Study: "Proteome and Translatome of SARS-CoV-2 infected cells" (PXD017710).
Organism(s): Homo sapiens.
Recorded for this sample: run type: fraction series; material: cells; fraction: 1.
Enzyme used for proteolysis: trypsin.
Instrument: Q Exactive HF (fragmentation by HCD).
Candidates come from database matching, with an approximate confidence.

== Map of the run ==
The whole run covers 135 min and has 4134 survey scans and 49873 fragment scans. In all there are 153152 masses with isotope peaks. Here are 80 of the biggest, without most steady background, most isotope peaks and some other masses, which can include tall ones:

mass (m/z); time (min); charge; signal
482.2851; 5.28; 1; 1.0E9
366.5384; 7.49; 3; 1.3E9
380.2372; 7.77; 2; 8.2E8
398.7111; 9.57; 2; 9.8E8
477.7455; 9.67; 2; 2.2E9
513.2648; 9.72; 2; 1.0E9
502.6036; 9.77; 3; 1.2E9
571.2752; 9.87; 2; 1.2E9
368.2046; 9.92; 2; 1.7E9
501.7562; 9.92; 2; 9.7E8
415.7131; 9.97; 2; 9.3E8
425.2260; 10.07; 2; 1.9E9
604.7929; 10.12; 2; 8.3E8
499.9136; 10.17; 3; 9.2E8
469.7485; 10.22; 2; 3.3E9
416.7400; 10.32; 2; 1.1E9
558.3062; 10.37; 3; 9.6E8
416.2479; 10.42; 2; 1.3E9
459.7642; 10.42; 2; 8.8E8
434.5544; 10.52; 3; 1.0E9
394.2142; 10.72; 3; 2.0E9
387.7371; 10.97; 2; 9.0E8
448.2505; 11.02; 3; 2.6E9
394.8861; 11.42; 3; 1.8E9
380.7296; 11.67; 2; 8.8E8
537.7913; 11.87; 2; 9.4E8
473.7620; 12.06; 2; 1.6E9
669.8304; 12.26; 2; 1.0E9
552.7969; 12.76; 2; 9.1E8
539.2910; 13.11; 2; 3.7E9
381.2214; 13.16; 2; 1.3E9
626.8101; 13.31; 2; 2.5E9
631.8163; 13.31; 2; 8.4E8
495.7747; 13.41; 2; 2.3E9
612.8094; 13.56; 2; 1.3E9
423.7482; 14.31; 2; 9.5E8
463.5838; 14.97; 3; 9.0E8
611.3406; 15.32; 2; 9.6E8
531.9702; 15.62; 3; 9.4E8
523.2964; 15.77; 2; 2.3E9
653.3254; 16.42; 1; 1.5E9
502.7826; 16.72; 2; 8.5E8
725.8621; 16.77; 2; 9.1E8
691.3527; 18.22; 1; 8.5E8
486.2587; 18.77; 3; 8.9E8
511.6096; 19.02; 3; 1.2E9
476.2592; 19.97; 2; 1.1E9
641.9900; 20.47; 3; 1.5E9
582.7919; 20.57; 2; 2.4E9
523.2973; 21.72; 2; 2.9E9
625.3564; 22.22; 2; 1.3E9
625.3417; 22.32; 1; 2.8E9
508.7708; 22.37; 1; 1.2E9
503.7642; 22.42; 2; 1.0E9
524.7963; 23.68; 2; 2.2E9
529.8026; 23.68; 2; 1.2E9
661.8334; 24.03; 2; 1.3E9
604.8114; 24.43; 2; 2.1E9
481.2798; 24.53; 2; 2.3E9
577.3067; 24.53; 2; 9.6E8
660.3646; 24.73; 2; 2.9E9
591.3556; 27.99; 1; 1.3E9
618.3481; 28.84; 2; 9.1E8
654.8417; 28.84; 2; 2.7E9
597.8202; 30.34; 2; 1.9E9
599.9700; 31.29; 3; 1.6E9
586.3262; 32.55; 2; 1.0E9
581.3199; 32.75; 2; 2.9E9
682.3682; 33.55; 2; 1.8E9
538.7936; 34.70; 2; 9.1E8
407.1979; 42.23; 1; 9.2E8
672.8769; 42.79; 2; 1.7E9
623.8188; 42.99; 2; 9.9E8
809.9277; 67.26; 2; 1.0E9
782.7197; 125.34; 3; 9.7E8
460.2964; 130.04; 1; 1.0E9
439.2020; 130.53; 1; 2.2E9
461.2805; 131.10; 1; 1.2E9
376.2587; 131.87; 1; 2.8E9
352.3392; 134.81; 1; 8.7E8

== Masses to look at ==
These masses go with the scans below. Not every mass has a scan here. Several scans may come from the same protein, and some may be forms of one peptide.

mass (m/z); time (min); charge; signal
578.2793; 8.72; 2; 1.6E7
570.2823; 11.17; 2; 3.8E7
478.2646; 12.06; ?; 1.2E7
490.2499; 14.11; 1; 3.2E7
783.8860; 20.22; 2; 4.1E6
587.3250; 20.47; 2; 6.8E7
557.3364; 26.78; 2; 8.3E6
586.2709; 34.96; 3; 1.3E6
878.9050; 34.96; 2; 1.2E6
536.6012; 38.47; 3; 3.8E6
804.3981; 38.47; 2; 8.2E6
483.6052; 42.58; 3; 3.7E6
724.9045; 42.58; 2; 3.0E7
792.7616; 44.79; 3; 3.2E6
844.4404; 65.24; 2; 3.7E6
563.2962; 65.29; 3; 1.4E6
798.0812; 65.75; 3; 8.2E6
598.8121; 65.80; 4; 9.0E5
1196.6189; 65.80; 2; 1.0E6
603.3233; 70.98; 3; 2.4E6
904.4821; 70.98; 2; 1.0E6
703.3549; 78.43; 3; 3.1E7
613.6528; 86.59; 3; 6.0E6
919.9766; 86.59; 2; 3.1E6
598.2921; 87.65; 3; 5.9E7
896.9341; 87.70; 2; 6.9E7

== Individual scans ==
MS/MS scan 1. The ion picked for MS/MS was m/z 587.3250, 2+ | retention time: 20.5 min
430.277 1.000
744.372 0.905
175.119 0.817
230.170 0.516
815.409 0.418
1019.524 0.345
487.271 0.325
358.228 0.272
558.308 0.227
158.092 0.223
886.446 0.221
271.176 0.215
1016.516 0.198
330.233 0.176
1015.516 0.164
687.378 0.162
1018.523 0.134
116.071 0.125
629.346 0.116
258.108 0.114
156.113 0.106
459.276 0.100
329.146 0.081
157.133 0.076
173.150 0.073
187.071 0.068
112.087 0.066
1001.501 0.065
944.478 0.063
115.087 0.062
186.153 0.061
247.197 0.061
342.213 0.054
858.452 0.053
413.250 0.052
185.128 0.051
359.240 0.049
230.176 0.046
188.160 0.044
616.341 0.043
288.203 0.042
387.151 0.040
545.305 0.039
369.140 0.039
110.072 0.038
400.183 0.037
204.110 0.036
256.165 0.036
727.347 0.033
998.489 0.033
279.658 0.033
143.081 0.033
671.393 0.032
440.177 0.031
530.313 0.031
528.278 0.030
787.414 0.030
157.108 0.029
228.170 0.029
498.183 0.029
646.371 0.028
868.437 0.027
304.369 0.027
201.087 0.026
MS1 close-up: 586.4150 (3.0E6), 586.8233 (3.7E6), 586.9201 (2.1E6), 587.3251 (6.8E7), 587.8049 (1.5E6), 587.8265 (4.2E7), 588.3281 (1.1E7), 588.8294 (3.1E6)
Peptide call: (+229.16)-QEAADAALR (99%)
Annotated peaks: 430.28 -> y(4); 744.37 -> b(5); 175.12 -> y(1); 230.17 -> whole tag; 815.41 -> b(6); 487.27 -> b(2); 358.23 -> b(1); 558.31 -> b(3); 158.09 -> y(1)-NH3; 886.45 -> b(7); 271.18 -> y(2)-NH3; 330.23 -> a(1); 687.38 -> y(7); 629.35 -> b(4); 258.11 -> internal AAD; 459.28 -> a(2); 329.15 -> internal AADA; 157.13 -> internal AL-CO; 187.07 -> internal AD; 112.09 -> immonium R-NH3; 115.09 -> internal AA-CO; 342.21 -> y(3)-NH3; 858.45 -> a(7); 413.25 -> y(4)-NH3; 185.13 -> internal AL; 359.24 -> y(3); 616.34 -> y(6); 288.20 -> y(2); 387.15 -> internal EAAD; 545.31 -> y(5); 256.17 -> internal AAL; 727.35 -> b(5)-NH3; 143.08 -> internal AA; 530.31 -> a(3); 528.28 -> y(5)-NH3; 787.41 -> a(6); 157.11 -> y(1)-H2O; 868.44 -> b(7)-H2O; 201.09 -> internal EA

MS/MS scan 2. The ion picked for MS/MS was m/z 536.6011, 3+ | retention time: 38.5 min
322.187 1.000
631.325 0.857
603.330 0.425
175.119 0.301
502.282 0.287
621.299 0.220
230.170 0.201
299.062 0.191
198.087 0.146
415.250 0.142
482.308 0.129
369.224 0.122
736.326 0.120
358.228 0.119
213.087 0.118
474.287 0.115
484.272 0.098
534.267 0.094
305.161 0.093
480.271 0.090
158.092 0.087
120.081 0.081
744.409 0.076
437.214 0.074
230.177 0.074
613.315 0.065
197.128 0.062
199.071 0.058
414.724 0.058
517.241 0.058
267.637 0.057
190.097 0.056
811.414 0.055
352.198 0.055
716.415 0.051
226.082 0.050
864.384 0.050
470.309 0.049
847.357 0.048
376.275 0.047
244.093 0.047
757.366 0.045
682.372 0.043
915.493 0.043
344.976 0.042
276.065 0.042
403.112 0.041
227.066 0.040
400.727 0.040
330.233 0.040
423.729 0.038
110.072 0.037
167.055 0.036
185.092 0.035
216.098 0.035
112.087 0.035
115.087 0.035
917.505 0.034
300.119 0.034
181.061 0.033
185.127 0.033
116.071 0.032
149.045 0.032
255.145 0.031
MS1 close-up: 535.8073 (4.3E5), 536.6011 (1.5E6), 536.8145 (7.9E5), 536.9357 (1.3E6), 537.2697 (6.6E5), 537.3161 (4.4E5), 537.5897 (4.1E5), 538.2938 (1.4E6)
Peptide call: (+229.16)-QGSEIQDSPDFR (99%)
Annotated peaks: 322.19 -> y(2); 631.33 -> b(4); 603.33 -> a(4); 175.12 -> y(1); 502.28 -> b(3); 621.30 -> y(5); 230.17 -> whole tag; 415.25 -> b(2); 736.33 -> y(6); 358.23 -> b(1); 213.09 -> internal PD; 474.29 -> a(3); 484.27 -> b(3)-H2O; 534.27 -> y(4); 305.16 -> y(2)-NH3; 158.09 -> y(1)-NH3; 120.08 -> immonium F; 744.41 -> b(5); 437.21 -> y(3); 613.32 -> b(4)-H2O; 517.24 -> y(4)-NH3; 267.64 -> y(4)^2+; 716.42 -> a(5); 864.38 -> y(7); 847.36 -> y(7)-NH3; 244.09 -> internal QD; 330.23 -> a(1); 185.09 -> internal SP; 216.10 -> internal QD-CO; 112.09 -> immonium R-NH3; 300.12 -> internal DSP

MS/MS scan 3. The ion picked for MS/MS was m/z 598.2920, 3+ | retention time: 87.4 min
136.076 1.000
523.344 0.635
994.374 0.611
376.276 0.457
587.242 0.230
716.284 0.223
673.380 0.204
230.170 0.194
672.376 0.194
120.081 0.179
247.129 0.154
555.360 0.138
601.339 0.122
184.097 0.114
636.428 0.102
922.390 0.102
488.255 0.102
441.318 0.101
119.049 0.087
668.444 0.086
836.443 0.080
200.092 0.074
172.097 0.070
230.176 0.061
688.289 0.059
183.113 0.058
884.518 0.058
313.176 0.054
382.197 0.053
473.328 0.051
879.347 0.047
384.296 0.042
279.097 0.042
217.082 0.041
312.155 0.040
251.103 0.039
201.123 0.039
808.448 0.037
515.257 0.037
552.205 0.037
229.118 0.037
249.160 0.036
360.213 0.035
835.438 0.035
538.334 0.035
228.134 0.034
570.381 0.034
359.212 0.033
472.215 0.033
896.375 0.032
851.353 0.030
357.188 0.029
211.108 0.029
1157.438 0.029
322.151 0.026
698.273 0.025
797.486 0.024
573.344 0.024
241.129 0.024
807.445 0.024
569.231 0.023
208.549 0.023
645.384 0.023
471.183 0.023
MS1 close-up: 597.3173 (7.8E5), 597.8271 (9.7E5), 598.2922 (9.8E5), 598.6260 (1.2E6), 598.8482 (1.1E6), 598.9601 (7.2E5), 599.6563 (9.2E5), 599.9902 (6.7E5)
Peptide call: (+42.01)-GTRDDEYDYLFK(+229.16) (99%)
Annotated peaks: 136.08 -> immonium Y; 523.34 -> y(2); 994.37 -> b(8); 376.28 -> y(1); 587.24 -> b(5); 716.28 -> b(6); 230.17 -> whole tag; 120.08 -> immonium F; 636.43 -> y(3); 688.29 -> a(6); 879.35 -> b(7); 279.10 -> internal YD; 251.10 -> internal YD-CO; 472.22 -> b(4); 851.35 -> a(7); 357.19 -> b(3); 1157.44 -> b(9); 698.27 -> b(6)-H2O; 569.23 -> b(5)-H2O

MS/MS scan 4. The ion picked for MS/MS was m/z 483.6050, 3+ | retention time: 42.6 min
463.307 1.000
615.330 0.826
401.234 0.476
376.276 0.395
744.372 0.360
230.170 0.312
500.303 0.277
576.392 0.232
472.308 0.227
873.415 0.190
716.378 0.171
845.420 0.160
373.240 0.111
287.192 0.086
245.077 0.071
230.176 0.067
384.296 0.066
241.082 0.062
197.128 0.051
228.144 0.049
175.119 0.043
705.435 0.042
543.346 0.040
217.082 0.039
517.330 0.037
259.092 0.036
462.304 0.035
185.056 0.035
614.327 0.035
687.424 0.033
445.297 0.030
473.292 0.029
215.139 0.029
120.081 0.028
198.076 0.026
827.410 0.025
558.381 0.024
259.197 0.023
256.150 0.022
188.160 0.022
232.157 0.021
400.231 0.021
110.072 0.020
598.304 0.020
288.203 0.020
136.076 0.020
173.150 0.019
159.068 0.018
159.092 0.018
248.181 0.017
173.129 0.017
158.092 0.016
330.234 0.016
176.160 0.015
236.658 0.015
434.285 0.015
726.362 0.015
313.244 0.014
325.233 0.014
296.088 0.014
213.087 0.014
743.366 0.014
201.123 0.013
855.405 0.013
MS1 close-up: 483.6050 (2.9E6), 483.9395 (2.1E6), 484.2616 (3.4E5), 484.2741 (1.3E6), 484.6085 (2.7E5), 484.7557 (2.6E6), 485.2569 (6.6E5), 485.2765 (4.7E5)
Peptide call: (+229.16)-GNVDEELSK(+229.16) (99%)
Annotated peaks: 463.31 -> y(2); 615.33 -> b(4); 401.23 -> b(2); 376.28 -> y(1); 744.37 -> b(5); 230.17 -> whole tag; 500.30 -> b(3); 576.39 -> y(3); 472.31 -> a(3); 873.42 -> b(6); 716.38 -> a(5); 845.42 -> a(6); 373.24 -> a(2); 287.19 -> b(1); 245.08 -> internal DE; 241.08 -> internal EE-H2O; 705.44 -> y(4); 217.08 -> internal DE-CO; 259.09 -> internal EE; 687.42 -> y(4)-H2O; 445.30 -> y(2)-H2O; 558.38 -> y(3)-H2O; 259.20 -> a(1); 232.16 -> y(2)^2+; 598.30 -> b(4)-NH3; 173.13 -> internal LS-CO; 726.36 -> b(5)-H2O; 201.12 -> internal LS; 855.41 -> b(6)-H2O

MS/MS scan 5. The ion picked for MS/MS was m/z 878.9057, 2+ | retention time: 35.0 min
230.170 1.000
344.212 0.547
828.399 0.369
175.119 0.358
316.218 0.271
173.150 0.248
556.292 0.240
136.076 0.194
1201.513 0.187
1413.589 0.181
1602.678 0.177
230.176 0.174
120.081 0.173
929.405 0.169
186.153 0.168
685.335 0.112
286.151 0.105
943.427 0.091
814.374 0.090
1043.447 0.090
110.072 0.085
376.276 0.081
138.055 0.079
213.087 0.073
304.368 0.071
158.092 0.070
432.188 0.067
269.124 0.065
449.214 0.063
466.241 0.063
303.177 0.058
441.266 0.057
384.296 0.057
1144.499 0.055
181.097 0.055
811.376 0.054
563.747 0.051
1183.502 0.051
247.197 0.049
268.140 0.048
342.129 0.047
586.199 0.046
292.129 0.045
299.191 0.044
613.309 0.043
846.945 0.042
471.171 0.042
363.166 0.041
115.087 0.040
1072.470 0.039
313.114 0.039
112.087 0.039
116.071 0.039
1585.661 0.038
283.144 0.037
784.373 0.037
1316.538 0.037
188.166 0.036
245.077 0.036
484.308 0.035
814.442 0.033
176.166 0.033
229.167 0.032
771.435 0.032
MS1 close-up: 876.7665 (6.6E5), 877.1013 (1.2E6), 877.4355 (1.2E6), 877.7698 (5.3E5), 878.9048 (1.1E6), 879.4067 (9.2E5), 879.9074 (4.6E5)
Peptide call: (+229.16)-NPDEEDNTFYQR (99%)
Annotated peaks: 230.17 -> whole tag; 344.21 -> b(1); 828.40 -> y(6); 175.12 -> y(1); 316.22 -> a(1); 556.29 -> b(3); 136.08 -> immonium Y; 1201.51 -> y(9); 1413.59 -> y(11); 120.08 -> immonium F; 929.41 -> b(6); 685.34 -> b(4); 286.15 -> y(2)-NH3; 943.43 -> y(7); 814.37 -> b(5); 1043.45 -> b(7); 213.09 -> internal PD; 158.09 -> y(1)-NH3; 449.21 -> y(3)-NH3; 466.24 -> y(3); 303.18 -> y(2); 441.27 -> b(2); 1144.50 -> b(8); 811.38 -> y(6)-NH3; 1183.50 -> y(9)-H2O; 342.13 -> internal PDE; 586.20 -> internal PDEED; 292.13 -> internal YQ; 613.31 -> y(4); 471.17 -> internal PDEE; 363.17 -> internal NTF; 1072.47 -> y(8); 112.09 -> immonium R-NH3; 1316.54 -> y(10); 245.08 -> internal DE

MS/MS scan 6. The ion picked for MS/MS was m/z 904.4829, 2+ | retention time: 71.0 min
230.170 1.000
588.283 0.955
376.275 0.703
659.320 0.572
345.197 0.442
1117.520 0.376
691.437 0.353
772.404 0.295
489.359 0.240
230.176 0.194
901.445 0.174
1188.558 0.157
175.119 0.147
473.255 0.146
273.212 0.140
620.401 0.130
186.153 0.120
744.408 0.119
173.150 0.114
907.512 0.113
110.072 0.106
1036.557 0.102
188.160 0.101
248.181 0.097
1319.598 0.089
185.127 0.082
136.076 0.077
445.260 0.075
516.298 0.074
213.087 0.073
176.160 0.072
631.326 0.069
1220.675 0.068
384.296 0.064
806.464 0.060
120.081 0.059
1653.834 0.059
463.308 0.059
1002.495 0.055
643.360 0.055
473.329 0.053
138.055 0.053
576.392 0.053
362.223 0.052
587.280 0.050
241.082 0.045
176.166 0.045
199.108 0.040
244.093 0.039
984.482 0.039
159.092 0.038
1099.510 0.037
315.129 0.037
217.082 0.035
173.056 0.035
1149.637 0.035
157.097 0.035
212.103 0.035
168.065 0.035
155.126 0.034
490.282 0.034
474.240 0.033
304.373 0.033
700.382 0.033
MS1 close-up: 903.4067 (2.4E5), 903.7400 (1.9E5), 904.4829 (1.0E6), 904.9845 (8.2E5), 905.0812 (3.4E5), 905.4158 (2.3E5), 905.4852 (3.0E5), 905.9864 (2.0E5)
Peptide call: (+229.16)-DQDAIETDAMIK(+229.16) (99%)
Annotated peaks: 230.17 -> whole tag; 588.28 -> b(3); 376.28 -> y(1); 659.32 -> b(4); 345.20 -> b(1); 1117.52 -> b(8); 691.44 -> y(4); 772.40 -> b(5); 489.36 -> y(2); 901.45 -> b(6); 1188.56 -> b(9); 473.26 -> b(2); 620.40 -> y(3); 744.41 -> a(5); 907.51 -> y(6); 1036.56 -> y(7); 1319.60 -> b(10); 185.13 -> internal AI; 445.26 -> a(2); 631.33 -> a(4); 1220.68 -> y(9); 806.46 -> y(5); 1002.50 -> b(7); 244.09 -> internal QD; 984.48 -> b(7)-H2O; 1099.51 -> b(8)-H2O; 315.13 -> internal QDA; 217.08 -> internal TD; 1149.64 -> y(8)

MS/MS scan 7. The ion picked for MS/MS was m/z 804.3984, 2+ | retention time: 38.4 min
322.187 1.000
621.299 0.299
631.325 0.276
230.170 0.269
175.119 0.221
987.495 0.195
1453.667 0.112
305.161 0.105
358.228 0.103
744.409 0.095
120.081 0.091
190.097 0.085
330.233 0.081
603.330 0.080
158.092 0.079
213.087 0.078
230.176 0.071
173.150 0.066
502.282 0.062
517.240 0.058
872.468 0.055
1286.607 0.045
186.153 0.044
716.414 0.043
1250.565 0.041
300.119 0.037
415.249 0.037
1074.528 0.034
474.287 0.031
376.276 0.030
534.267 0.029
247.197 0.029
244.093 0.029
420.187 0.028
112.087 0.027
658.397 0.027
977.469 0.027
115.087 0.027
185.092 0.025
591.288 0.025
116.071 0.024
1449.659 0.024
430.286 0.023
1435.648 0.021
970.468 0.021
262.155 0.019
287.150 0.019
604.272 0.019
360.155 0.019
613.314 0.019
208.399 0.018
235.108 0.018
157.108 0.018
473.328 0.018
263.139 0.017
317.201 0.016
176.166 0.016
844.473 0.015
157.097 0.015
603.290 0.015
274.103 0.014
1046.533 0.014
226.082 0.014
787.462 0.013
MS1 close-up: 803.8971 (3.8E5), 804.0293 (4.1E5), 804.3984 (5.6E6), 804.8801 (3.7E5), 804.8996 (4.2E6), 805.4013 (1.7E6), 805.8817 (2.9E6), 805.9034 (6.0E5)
Same neutral mass as scan 2, at another charge and at about the same time. The peaks in common include scan 2's b(2), b(3), b(4), b(5), y(1), y(2), y(4) and y(5).
Peptide call: (+229.16)-QGSEIQDSPDFR (99%)
Annotated peaks: 322.19 -> y(2); 621.30 -> y(5); 631.33 -> b(4); 230.17 -> whole tag; 175.12 -> y(1); 987.50 -> b(7); 305.16 -> y(2)-NH3; 358.23 -> b(1); 744.41 -> b(5); 120.08 -> immonium F; 330.23 -> a(1); 603.33 -> a(4); 158.09 -> y(1)-NH3; 213.09 -> internal PD; 502.28 -> b(3); 517.24 -> y(4)-NH3; 872.47 -> b(6); 1286.61 -> b(10); 716.41 -> a(5); 1250.57 -> y(11); 300.12 -> internal DSP; 415.25 -> b(2); 1074.53 -> b(8); 474.29 -> a(3); 534.27 -> y(4); 244.09 -> internal QD; 420.19 -> y(3)-NH3; 112.09 -> immonium R-NH3; 977.47 -> y(8); 185.09 -> internal SP; 970.47 -> b(7)-NH3; 604.27 -> y(5)-NH3; 360.16 -> y(6)-NH3^2+; 613.31 -> b(4)-H2O; 157.11 -> y(1)-H2O; 844.47 -> a(6); 157.10 -> internal SP-CO; 603.29 -> y(5)-H2O; 274.10 -> internal GSE; 1046.53 -> a(8)

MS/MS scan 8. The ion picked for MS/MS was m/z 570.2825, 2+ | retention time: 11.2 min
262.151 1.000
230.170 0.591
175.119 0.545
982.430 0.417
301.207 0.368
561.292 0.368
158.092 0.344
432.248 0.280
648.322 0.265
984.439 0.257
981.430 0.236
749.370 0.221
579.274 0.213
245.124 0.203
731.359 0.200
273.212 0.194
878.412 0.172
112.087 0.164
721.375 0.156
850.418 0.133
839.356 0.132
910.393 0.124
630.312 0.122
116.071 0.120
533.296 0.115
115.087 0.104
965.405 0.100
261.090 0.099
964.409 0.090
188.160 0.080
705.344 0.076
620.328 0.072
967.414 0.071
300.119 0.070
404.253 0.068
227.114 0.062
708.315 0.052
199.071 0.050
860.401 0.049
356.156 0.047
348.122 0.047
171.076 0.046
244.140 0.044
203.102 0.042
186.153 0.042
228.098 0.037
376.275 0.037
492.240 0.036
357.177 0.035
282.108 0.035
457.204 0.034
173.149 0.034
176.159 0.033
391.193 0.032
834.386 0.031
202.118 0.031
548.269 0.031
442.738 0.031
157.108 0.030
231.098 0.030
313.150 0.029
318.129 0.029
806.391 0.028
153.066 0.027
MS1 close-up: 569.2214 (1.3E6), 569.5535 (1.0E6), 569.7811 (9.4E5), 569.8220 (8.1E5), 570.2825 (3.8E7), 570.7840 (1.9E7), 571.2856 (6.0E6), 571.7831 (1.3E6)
Peptide call: (+229.16)-AMESTESR (99%)
Annotated peaks: 262.15 -> y(2); 230.17 -> whole tag; 175.12 -> y(1); 301.21 -> b(1); 561.29 -> b(3); 158.09 -> y(1)-NH3; 432.25 -> b(2); 648.32 -> b(4); 749.37 -> b(5); 579.27 -> y(5); 245.12 -> y(2)-NH3; 731.36 -> b(5)-H2O; 273.21 -> a(1); 878.41 -> b(6); 112.09 -> immonium R-NH3; 721.38 -> a(5); 850.42 -> a(6); 839.36 -> y(7); 630.31 -> b(4)-H2O; 533.30 -> a(3); 261.09 -> internal ME; 620.33 -> a(4); 300.12 -> internal EST-H2O; 404.25 -> a(2); 708.32 -> y(6); 860.40 -> b(6)-H2O; 348.12 -> internal MES; 244.14 -> y(2)-H2O; 203.10 -> internal TE-CO; 492.24 -> y(4); 391.19 -> y(3); 157.11 -> y(1)-H2O; 231.10 -> internal TE; 318.13 -> internal EST

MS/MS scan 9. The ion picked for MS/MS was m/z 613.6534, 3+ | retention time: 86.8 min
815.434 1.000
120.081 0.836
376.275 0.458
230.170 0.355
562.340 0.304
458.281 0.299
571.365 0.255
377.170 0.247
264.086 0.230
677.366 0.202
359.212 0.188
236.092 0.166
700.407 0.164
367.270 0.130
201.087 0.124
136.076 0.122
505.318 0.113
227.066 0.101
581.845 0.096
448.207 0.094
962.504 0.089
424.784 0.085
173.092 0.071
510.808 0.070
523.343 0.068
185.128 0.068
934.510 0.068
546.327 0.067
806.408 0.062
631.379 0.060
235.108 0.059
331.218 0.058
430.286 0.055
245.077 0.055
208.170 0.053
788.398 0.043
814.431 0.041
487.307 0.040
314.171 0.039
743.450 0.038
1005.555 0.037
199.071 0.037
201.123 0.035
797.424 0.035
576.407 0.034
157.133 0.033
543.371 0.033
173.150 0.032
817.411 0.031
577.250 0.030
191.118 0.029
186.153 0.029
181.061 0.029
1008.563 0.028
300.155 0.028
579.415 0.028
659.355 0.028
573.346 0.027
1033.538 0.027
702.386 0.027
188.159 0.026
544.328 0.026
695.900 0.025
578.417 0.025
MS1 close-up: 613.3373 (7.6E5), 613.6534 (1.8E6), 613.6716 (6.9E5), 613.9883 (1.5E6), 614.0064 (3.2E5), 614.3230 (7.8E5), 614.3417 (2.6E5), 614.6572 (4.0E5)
Peptide call: (+229.16)-EVLEDFAEDGEK(+229.16) (99%)
Annotated peaks: 815.43 -> b(5); 120.08 -> immonium F; 376.28 -> y(1); 230.17 -> whole tag; 562.34 -> y(3); 458.28 -> b(2); 571.37 -> b(3); 677.37 -> y(4); 359.21 -> b(1); 700.41 -> b(4); 201.09 -> internal AE; 505.32 -> y(2); 227.07 -> internal ED-H2O; 962.50 -> b(6); 173.09 -> internal AE-CO; 934.51 -> a(6); 806.41 -> y(5); 331.22 -> a(1); 430.29 -> a(2); 245.08 -> internal ED; 788.40 -> y(5)-H2O; 487.31 -> y(2)-H2O; 797.42 -> b(5)-H2O; 543.37 -> a(3); 659.36 -> y(4)-H2O; 1033.54 -> b(7); 544.33 -> y(3)-H2O

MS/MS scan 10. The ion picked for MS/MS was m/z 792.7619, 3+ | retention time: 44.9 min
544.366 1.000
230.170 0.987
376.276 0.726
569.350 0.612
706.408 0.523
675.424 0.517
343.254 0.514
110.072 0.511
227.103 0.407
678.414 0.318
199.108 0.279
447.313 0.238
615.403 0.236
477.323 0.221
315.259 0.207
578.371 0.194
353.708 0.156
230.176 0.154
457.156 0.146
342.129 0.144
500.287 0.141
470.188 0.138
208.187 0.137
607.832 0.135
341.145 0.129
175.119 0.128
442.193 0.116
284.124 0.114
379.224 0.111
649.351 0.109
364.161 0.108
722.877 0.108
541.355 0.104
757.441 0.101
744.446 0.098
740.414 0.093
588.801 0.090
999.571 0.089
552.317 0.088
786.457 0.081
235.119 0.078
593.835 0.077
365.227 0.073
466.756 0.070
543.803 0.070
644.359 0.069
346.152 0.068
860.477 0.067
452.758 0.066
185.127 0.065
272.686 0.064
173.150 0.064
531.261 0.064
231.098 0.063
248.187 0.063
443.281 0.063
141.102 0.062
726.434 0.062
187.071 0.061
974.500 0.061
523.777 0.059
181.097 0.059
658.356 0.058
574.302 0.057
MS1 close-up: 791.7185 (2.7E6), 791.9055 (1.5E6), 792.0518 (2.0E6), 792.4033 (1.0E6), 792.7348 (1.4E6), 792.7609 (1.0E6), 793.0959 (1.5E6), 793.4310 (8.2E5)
Peptide call: (+229.16)-RELEIESQTEEQPTTK(+229.16) (99%)
Annotated peaks: 230.17 -> whole tag; 376.28 -> y(1); 675.42 -> y(4); 477.32 -> y(2); 578.37 -> y(3); 500.29 -> b(6)^2+; 607.83 -> b(8)^2+; 379.22 -> b(4)^2+; 649.35 -> b(9)-H2O^2+; 722.88 -> b(10)^2+; 757.44 -> b(4); 740.41 -> b(4)-NH3; 999.57 -> b(6); 786.46 -> y(5)-NH3; 543.80 -> b(7)^2+; 658.36 -> b(9)^2+
Probably mixed in: (+229.16)-LPEHPEGGEPEDDEAPAK(+229.16) [z=3] - 447.31 -> y(2); 544.37 -> y(3); 569.35 -> b(3); 615.40 -> y(4); 706.41 -> b(4); 744.45 -> y(5); 974.50 -> y(7)

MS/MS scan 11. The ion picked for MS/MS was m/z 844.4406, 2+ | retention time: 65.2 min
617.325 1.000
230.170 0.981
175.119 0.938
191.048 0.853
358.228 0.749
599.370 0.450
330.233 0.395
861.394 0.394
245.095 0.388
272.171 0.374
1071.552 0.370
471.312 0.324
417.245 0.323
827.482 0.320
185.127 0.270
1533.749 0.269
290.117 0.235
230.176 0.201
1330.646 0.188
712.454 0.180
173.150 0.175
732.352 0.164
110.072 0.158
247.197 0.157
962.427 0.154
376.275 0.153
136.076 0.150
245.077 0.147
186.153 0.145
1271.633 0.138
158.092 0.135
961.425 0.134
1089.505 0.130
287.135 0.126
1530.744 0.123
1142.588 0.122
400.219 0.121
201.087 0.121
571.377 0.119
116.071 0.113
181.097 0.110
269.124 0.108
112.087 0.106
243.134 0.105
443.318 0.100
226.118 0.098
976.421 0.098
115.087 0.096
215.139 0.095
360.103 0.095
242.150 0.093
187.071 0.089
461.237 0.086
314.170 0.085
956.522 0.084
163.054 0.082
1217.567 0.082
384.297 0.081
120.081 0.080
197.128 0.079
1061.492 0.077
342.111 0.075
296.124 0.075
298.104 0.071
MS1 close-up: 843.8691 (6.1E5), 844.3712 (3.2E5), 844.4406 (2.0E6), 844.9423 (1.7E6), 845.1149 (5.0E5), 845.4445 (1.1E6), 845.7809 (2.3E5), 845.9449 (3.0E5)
Peptide call: (+229.16)-QLQLDEDAELER (99%)
Annotated peaks: 617.33 -> y(5); 230.17 -> whole tag; 175.12 -> y(1); 358.23 -> b(1); 599.37 -> b(3); 330.23 -> a(1); 861.39 -> y(7); 1071.55 -> b(7); 471.31 -> b(2); 417.25 -> y(3); 827.48 -> b(5); 1330.65 -> y(11); 712.45 -> b(4); 732.35 -> y(6); 245.08 -> internal DE; 1271.63 -> b(9); 158.09 -> y(1)-NH3; 1089.51 -> y(9); 287.14 -> y(2)-NH3; 1142.59 -> b(8); 400.22 -> y(3)-NH3; 201.09 -> internal AE; 571.38 -> a(3); 112.09 -> immonium R-NH3; 243.13 -> internal EL; 443.32 -> a(2); 976.42 -> y(8); 215.14 -> internal EL-CO; 360.10 -> internal DED; 242.15 -> internal LQ; 187.07 -> internal DA; 314.17 -> internal AEL; 956.52 -> b(6); 1217.57 -> y(10)

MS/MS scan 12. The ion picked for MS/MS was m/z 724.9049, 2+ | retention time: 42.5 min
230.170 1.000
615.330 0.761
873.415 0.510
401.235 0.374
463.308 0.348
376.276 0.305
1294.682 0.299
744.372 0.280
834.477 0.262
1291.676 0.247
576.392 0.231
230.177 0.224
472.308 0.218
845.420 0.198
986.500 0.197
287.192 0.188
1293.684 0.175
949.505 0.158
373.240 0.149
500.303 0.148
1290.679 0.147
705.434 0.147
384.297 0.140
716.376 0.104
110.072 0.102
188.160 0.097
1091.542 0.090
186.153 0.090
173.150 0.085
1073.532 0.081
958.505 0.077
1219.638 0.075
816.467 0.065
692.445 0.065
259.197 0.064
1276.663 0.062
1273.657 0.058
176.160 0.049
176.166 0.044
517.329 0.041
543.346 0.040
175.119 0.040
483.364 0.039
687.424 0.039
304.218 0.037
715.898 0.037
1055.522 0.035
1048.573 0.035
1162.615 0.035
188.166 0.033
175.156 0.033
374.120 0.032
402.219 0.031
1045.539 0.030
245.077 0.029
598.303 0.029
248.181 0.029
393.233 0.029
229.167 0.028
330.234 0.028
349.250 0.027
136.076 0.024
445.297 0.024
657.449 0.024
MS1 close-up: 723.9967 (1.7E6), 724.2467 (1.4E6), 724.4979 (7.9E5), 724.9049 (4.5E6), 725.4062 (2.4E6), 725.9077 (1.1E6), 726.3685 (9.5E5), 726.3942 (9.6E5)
The same neutral mass as scan 4, at another charge and at about the same time. The peaks in common include scan 4's b(3), b(4), b(5), b(6), y(1), y(2), y(3) and y(4).
Peptide call: (+229.16)-GNVDEELSK(+229.16) (99%)
Annotated peaks: 230.17 -> whole tag; 615.33 -> b(4); 873.42 -> b(6); 401.24 -> b(2); 463.31 -> y(2); 376.28 -> y(1); 744.37 -> b(5); 834.48 -> y(5); 576.39 -> y(3); 472.31 -> a(3); 845.42 -> a(6); 986.50 -> b(7); 287.19 -> b(1); 949.51 -> y(6); 373.24 -> a(2); 500.30 -> b(3); 705.43 -> y(4); 716.38 -> a(5); 1073.53 -> b(8); 958.51 -> a(7); 816.47 -> y(5)-H2O; 259.20 -> a(1); 687.42 -> y(4)-H2O; 715.90 -> parent-H2O^2+; 1055.52 -> b(8)-H2O; 1048.57 -> y(7); 1162.62 -> y(8); 374.12 -> internal DEE; 1045.54 -> a(8); 245.08 -> internal DE; 598.30 -> b(4)-NH3; 445.30 -> y(2)-H2O

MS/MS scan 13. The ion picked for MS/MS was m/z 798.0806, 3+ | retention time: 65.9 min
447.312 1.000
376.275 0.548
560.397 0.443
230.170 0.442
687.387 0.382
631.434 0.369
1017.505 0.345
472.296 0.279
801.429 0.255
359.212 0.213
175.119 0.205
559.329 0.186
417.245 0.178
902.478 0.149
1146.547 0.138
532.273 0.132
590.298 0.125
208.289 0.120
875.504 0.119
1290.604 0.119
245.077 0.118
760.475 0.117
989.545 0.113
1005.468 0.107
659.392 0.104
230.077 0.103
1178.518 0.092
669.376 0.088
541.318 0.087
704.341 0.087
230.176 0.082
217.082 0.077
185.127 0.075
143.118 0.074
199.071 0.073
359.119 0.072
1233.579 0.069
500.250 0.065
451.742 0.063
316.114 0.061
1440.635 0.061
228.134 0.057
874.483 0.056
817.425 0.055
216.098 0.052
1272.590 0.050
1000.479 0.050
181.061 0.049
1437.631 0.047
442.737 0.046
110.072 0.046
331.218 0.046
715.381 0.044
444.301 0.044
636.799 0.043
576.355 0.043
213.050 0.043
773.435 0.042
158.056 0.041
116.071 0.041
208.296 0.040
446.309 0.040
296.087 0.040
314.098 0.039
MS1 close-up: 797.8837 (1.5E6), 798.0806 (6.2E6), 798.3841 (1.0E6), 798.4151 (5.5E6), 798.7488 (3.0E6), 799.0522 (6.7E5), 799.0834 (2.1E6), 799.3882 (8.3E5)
Peptide call: (+229.16)-ELSQNTDESGLNDEAIAK(+229.16) (99%)
Annotated peaks: 447.31 -> y(2); 376.28 -> y(1); 560.40 -> y(3); 230.17 -> whole tag; 687.39 -> b(4); 631.43 -> y(4); 1017.51 -> b(7); 472.30 -> b(2); 801.43 -> b(5); 359.21 -> b(1); 559.33 -> b(3); 902.48 -> b(6); 1146.55 -> b(8); 875.50 -> y(6); 1290.60 -> b(10); 245.08 -> internal DE; 760.48 -> y(5); 989.55 -> y(7); 659.39 -> a(4); 230.08 -> internal ND; 669.38 -> b(4)-H2O; 541.32 -> b(3)-H2O; 217.08 -> internal TD; 185.13 -> internal AI; 199.07 -> internal TD-H2O; 359.12 -> internal NDE; 1233.58 -> b(9); 316.11 -> internal DEA; 228.13 -> internal LN; 874.48 -> a(6); 216.10 -> internal SQ; 1272.59 -> b(10)-H2O; 1000.48 -> b(7)-NH3; 331.22 -> a(1); 444.30 -> a(2); 773.44 -> a(5)
Probably mixed in: (+229.16)-GSTDNLMDDIER [z=2] - 175.12 -> y(1); 417.25 -> y(3); 532.27 -> y(4); 590.30 -> b(4); 704.34 -> b(5); 817.43 -> b(6); 1005.47 -> y(8); 1178.52 -> b(9)

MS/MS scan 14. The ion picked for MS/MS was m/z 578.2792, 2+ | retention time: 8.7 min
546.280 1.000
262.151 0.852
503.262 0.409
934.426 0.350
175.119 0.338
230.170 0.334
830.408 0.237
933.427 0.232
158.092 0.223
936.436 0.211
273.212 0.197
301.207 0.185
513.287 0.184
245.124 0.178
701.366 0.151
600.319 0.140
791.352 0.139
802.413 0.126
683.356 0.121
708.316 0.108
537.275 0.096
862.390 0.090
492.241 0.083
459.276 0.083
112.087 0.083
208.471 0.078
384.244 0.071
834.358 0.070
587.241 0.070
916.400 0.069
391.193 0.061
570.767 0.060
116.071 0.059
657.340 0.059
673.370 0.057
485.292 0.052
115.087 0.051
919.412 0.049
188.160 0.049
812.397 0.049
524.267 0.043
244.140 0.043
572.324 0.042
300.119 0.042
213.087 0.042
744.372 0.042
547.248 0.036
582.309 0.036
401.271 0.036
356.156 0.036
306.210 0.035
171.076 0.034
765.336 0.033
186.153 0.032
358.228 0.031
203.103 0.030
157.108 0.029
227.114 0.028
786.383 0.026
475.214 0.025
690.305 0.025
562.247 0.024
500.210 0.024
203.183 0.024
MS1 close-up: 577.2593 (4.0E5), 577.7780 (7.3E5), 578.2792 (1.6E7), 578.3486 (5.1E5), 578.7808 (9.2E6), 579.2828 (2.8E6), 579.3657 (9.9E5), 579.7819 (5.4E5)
Against scan 8, the neutral mass is about 15.99 Da heavier. The peaks in common include that scan's b(1), y(1), y(2), y(3), y(4) and y(6).
Peptide call: (+229.16)-AM(+15.99)ESTESR (99%)
Annotated peaks: 546.28 -> parent-CH4SO^2+; 262.15 -> y(2); 175.12 -> y(1); 230.17 -> whole tag; 830.41 -> b(6)-CH4SO; 158.09 -> y(1)-NH3; 273.21 -> a(1); 301.21 -> b(1); 513.29 -> b(3)-CH4SO; 245.12 -> y(2)-NH3; 701.37 -> b(5)-CH4SO; 600.32 -> b(4)-CH4SO; 791.35 -> y(7)-CH4SO; 708.32 -> y(6); 492.24 -> y(4); 112.09 -> immonium R-NH3; 384.24 -> b(2)-CH4SO; 391.19 -> y(3); 244.14 -> y(2)-H2O; 157.11 -> y(1)-H2O; 475.21 -> y(4)-NH3; 690.31 -> y(6)-H2O; 562.25 -> y(5)-NH3

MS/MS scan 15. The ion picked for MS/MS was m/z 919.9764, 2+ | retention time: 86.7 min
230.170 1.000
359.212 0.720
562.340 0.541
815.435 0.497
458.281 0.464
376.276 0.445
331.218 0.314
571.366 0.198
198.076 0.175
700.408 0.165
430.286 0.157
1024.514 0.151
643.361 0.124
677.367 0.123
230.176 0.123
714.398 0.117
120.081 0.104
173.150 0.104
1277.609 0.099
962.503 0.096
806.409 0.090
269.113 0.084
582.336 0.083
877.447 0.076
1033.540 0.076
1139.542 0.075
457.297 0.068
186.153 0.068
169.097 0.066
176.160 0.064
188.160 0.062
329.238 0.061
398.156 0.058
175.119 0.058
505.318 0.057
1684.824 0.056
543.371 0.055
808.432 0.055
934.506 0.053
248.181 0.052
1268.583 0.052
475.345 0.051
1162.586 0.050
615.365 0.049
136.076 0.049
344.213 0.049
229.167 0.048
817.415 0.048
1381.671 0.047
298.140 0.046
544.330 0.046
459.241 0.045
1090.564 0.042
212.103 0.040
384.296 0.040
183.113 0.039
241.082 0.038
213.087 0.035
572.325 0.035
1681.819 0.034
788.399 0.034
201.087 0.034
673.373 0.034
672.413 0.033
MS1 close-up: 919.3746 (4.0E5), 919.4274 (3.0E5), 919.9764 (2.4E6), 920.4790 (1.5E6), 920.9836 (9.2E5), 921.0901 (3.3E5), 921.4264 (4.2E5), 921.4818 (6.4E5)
Same neutral mass as scan 9, in a different charge state and at about the same time. Shared peaks include that scan's b(5), b(6), b(7), y(1), y(2), y(3), y(4) and y(5).
Peptide call: (+229.16)-EVLEDFAEDGEK(+229.16) (99%)
Annotated peaks: 230.17 -> whole tag; 359.21 -> b(1); 562.34 -> y(3); 815.44 -> b(5); 458.28 -> b(2); 376.28 -> y(1); 331.22 -> a(1); 571.37 -> b(3); 700.41 -> b(4); 430.29 -> a(2); 1024.51 -> y(7); 677.37 -> y(4); 120.08 -> immonium F; 1277.61 -> b(9); 962.50 -> b(6); 806.41 -> y(5); 877.45 -> y(6); 1033.54 -> b(7); 1139.54 -> y(8); 505.32 -> y(2); 543.37 -> a(3); 934.51 -> a(6); 1268.58 -> y(9); 1162.59 -> b(8); 1381.67 -> y(10); 544.33 -> y(3)-H2O; 788.40 -> y(5)-H2O; 201.09 -> internal AE; 672.41 -> a(4)

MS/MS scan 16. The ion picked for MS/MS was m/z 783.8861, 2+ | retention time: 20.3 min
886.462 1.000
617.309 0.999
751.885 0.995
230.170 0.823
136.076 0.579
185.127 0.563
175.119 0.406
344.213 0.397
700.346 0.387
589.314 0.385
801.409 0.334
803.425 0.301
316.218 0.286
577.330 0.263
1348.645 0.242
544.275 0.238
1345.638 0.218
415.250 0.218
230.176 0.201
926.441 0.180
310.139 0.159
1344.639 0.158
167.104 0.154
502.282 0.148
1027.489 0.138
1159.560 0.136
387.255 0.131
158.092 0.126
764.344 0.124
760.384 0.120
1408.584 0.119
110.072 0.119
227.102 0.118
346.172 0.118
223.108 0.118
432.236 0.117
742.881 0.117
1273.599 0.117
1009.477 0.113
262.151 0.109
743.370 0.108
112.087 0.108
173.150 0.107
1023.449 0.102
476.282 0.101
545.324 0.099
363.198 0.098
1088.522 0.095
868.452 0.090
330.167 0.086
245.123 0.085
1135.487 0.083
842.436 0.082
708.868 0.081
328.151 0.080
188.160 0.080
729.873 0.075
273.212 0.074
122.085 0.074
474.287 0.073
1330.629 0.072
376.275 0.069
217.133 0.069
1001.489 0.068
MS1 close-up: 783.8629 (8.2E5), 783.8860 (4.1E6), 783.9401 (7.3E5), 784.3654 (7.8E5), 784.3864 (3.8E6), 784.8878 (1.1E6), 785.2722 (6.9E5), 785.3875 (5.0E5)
Peptide call: (+229.16)-NASDM(+15.99)PETITSR (99%)
Annotated peaks: 886.46 -> y(8)-CH4SO; 617.31 -> b(4); 751.89 -> parent-CH4SO^2+; 230.17 -> whole tag; 175.12 -> y(1); 344.21 -> b(1); 700.35 -> b(5)-CH4SO; 589.31 -> a(4); 803.43 -> y(7); 316.22 -> a(1); 577.33 -> y(5); 415.25 -> b(2); 926.44 -> b(7)-CH4SO; 310.14 -> internal PET-H2O; 502.28 -> b(3); 1027.49 -> b(8)-CH4SO; 1159.56 -> y(11)-CH4SO; 387.26 -> a(2); 158.09 -> y(1)-NH3; 764.34 -> b(5); 346.17 -> y(3)-NH3; 262.15 -> y(2); 112.09 -> immonium R-NH3; 476.28 -> y(4); 363.20 -> y(3); 1088.52 -> y(10)-CH4SO; 245.12 -> y(2)-NH3; 1135.49 -> y(10)-NH3; 328.15 -> internal PET; 474.29 -> a(3); 1001.49 -> y(9)-CH4SO

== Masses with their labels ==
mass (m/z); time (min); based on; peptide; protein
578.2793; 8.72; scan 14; (+229.16)-AM(+15.99)ESTESR; ADAR
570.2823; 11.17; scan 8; (+229.16)-AMESTESR; ADAR
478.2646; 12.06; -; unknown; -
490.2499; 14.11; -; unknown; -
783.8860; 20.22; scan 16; (+229.16)-NASDM(+15.99)PETITSR; HM13
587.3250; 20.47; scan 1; (+229.16)-QEAADAALR; ADAR
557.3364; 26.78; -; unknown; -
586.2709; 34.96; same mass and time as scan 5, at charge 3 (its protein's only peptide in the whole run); (+229.16)-NPDEEDNTFYQR; LXN (rests on one peptide)
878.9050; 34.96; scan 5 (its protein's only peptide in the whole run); (+229.16)-NPDEEDNTFYQR; LXN (rests on one peptide)
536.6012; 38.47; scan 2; (+229.16)-QGSEIQDSPDFR; PALLD
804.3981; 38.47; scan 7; (+229.16)-QGSEIQDSPDFR; PALLD
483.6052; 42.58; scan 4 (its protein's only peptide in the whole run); (+229.16)-GNVDEELSK(+229.16); PPP1R2 (rests on one peptide)
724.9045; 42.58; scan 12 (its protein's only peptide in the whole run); (+229.16)-GNVDEELSK(+229.16); PPP1R2 (rests on one peptide)
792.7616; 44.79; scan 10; (+229.16)-RELEIESQTEEQPTTK(+229.16); UTP6
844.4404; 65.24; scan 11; (+229.16)-QLQLDEDAELER; RFC1
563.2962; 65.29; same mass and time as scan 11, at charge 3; (+229.16)-QLQLDEDAELER; RFC1
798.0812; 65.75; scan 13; (+229.16)-ELSQNTDESGLNDEAIAK(+229.16); RFC1
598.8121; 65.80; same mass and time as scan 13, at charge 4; (+229.16)-ELSQNTDESGLNDEAIAK(+229.16); RFC1
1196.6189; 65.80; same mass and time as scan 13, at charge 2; (+229.16)-ELSQNTDESGLNDEAIAK(+229.16); RFC1
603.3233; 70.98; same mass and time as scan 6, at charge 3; (+229.16)-DQDAIETDAMIK(+229.16); RFC1
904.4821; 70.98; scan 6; (+229.16)-DQDAIETDAMIK(+229.16); RFC1
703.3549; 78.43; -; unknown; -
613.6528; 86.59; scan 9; (+229.16)-EVLEDFAEDGEK(+229.16); OPA1
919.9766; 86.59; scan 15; (+229.16)-EVLEDFAEDGEK(+229.16); OPA1
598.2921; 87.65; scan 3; (+42.01)-GTRDDEYDYLFK(+229.16); RAB11B (or a close relative)
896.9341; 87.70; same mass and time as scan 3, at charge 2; (+42.01)-GTRDDEYDYLFK(+229.16); RAB11B (or a close relative)

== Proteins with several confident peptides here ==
- Scans 1, 8 and 14: 2 peptides of Double-stranded RNA-specific adenosine deaminase (ADAR, P55265). These scans cover residues 782-790 and 980-987 of its 1226 residues.
- Scans 6, 11 and 13: 3 peptides of Replication factor C subunit 1 (RFC1, P35251). These scans cover residues 188-217 and 1110-1121 of its 1148 residues.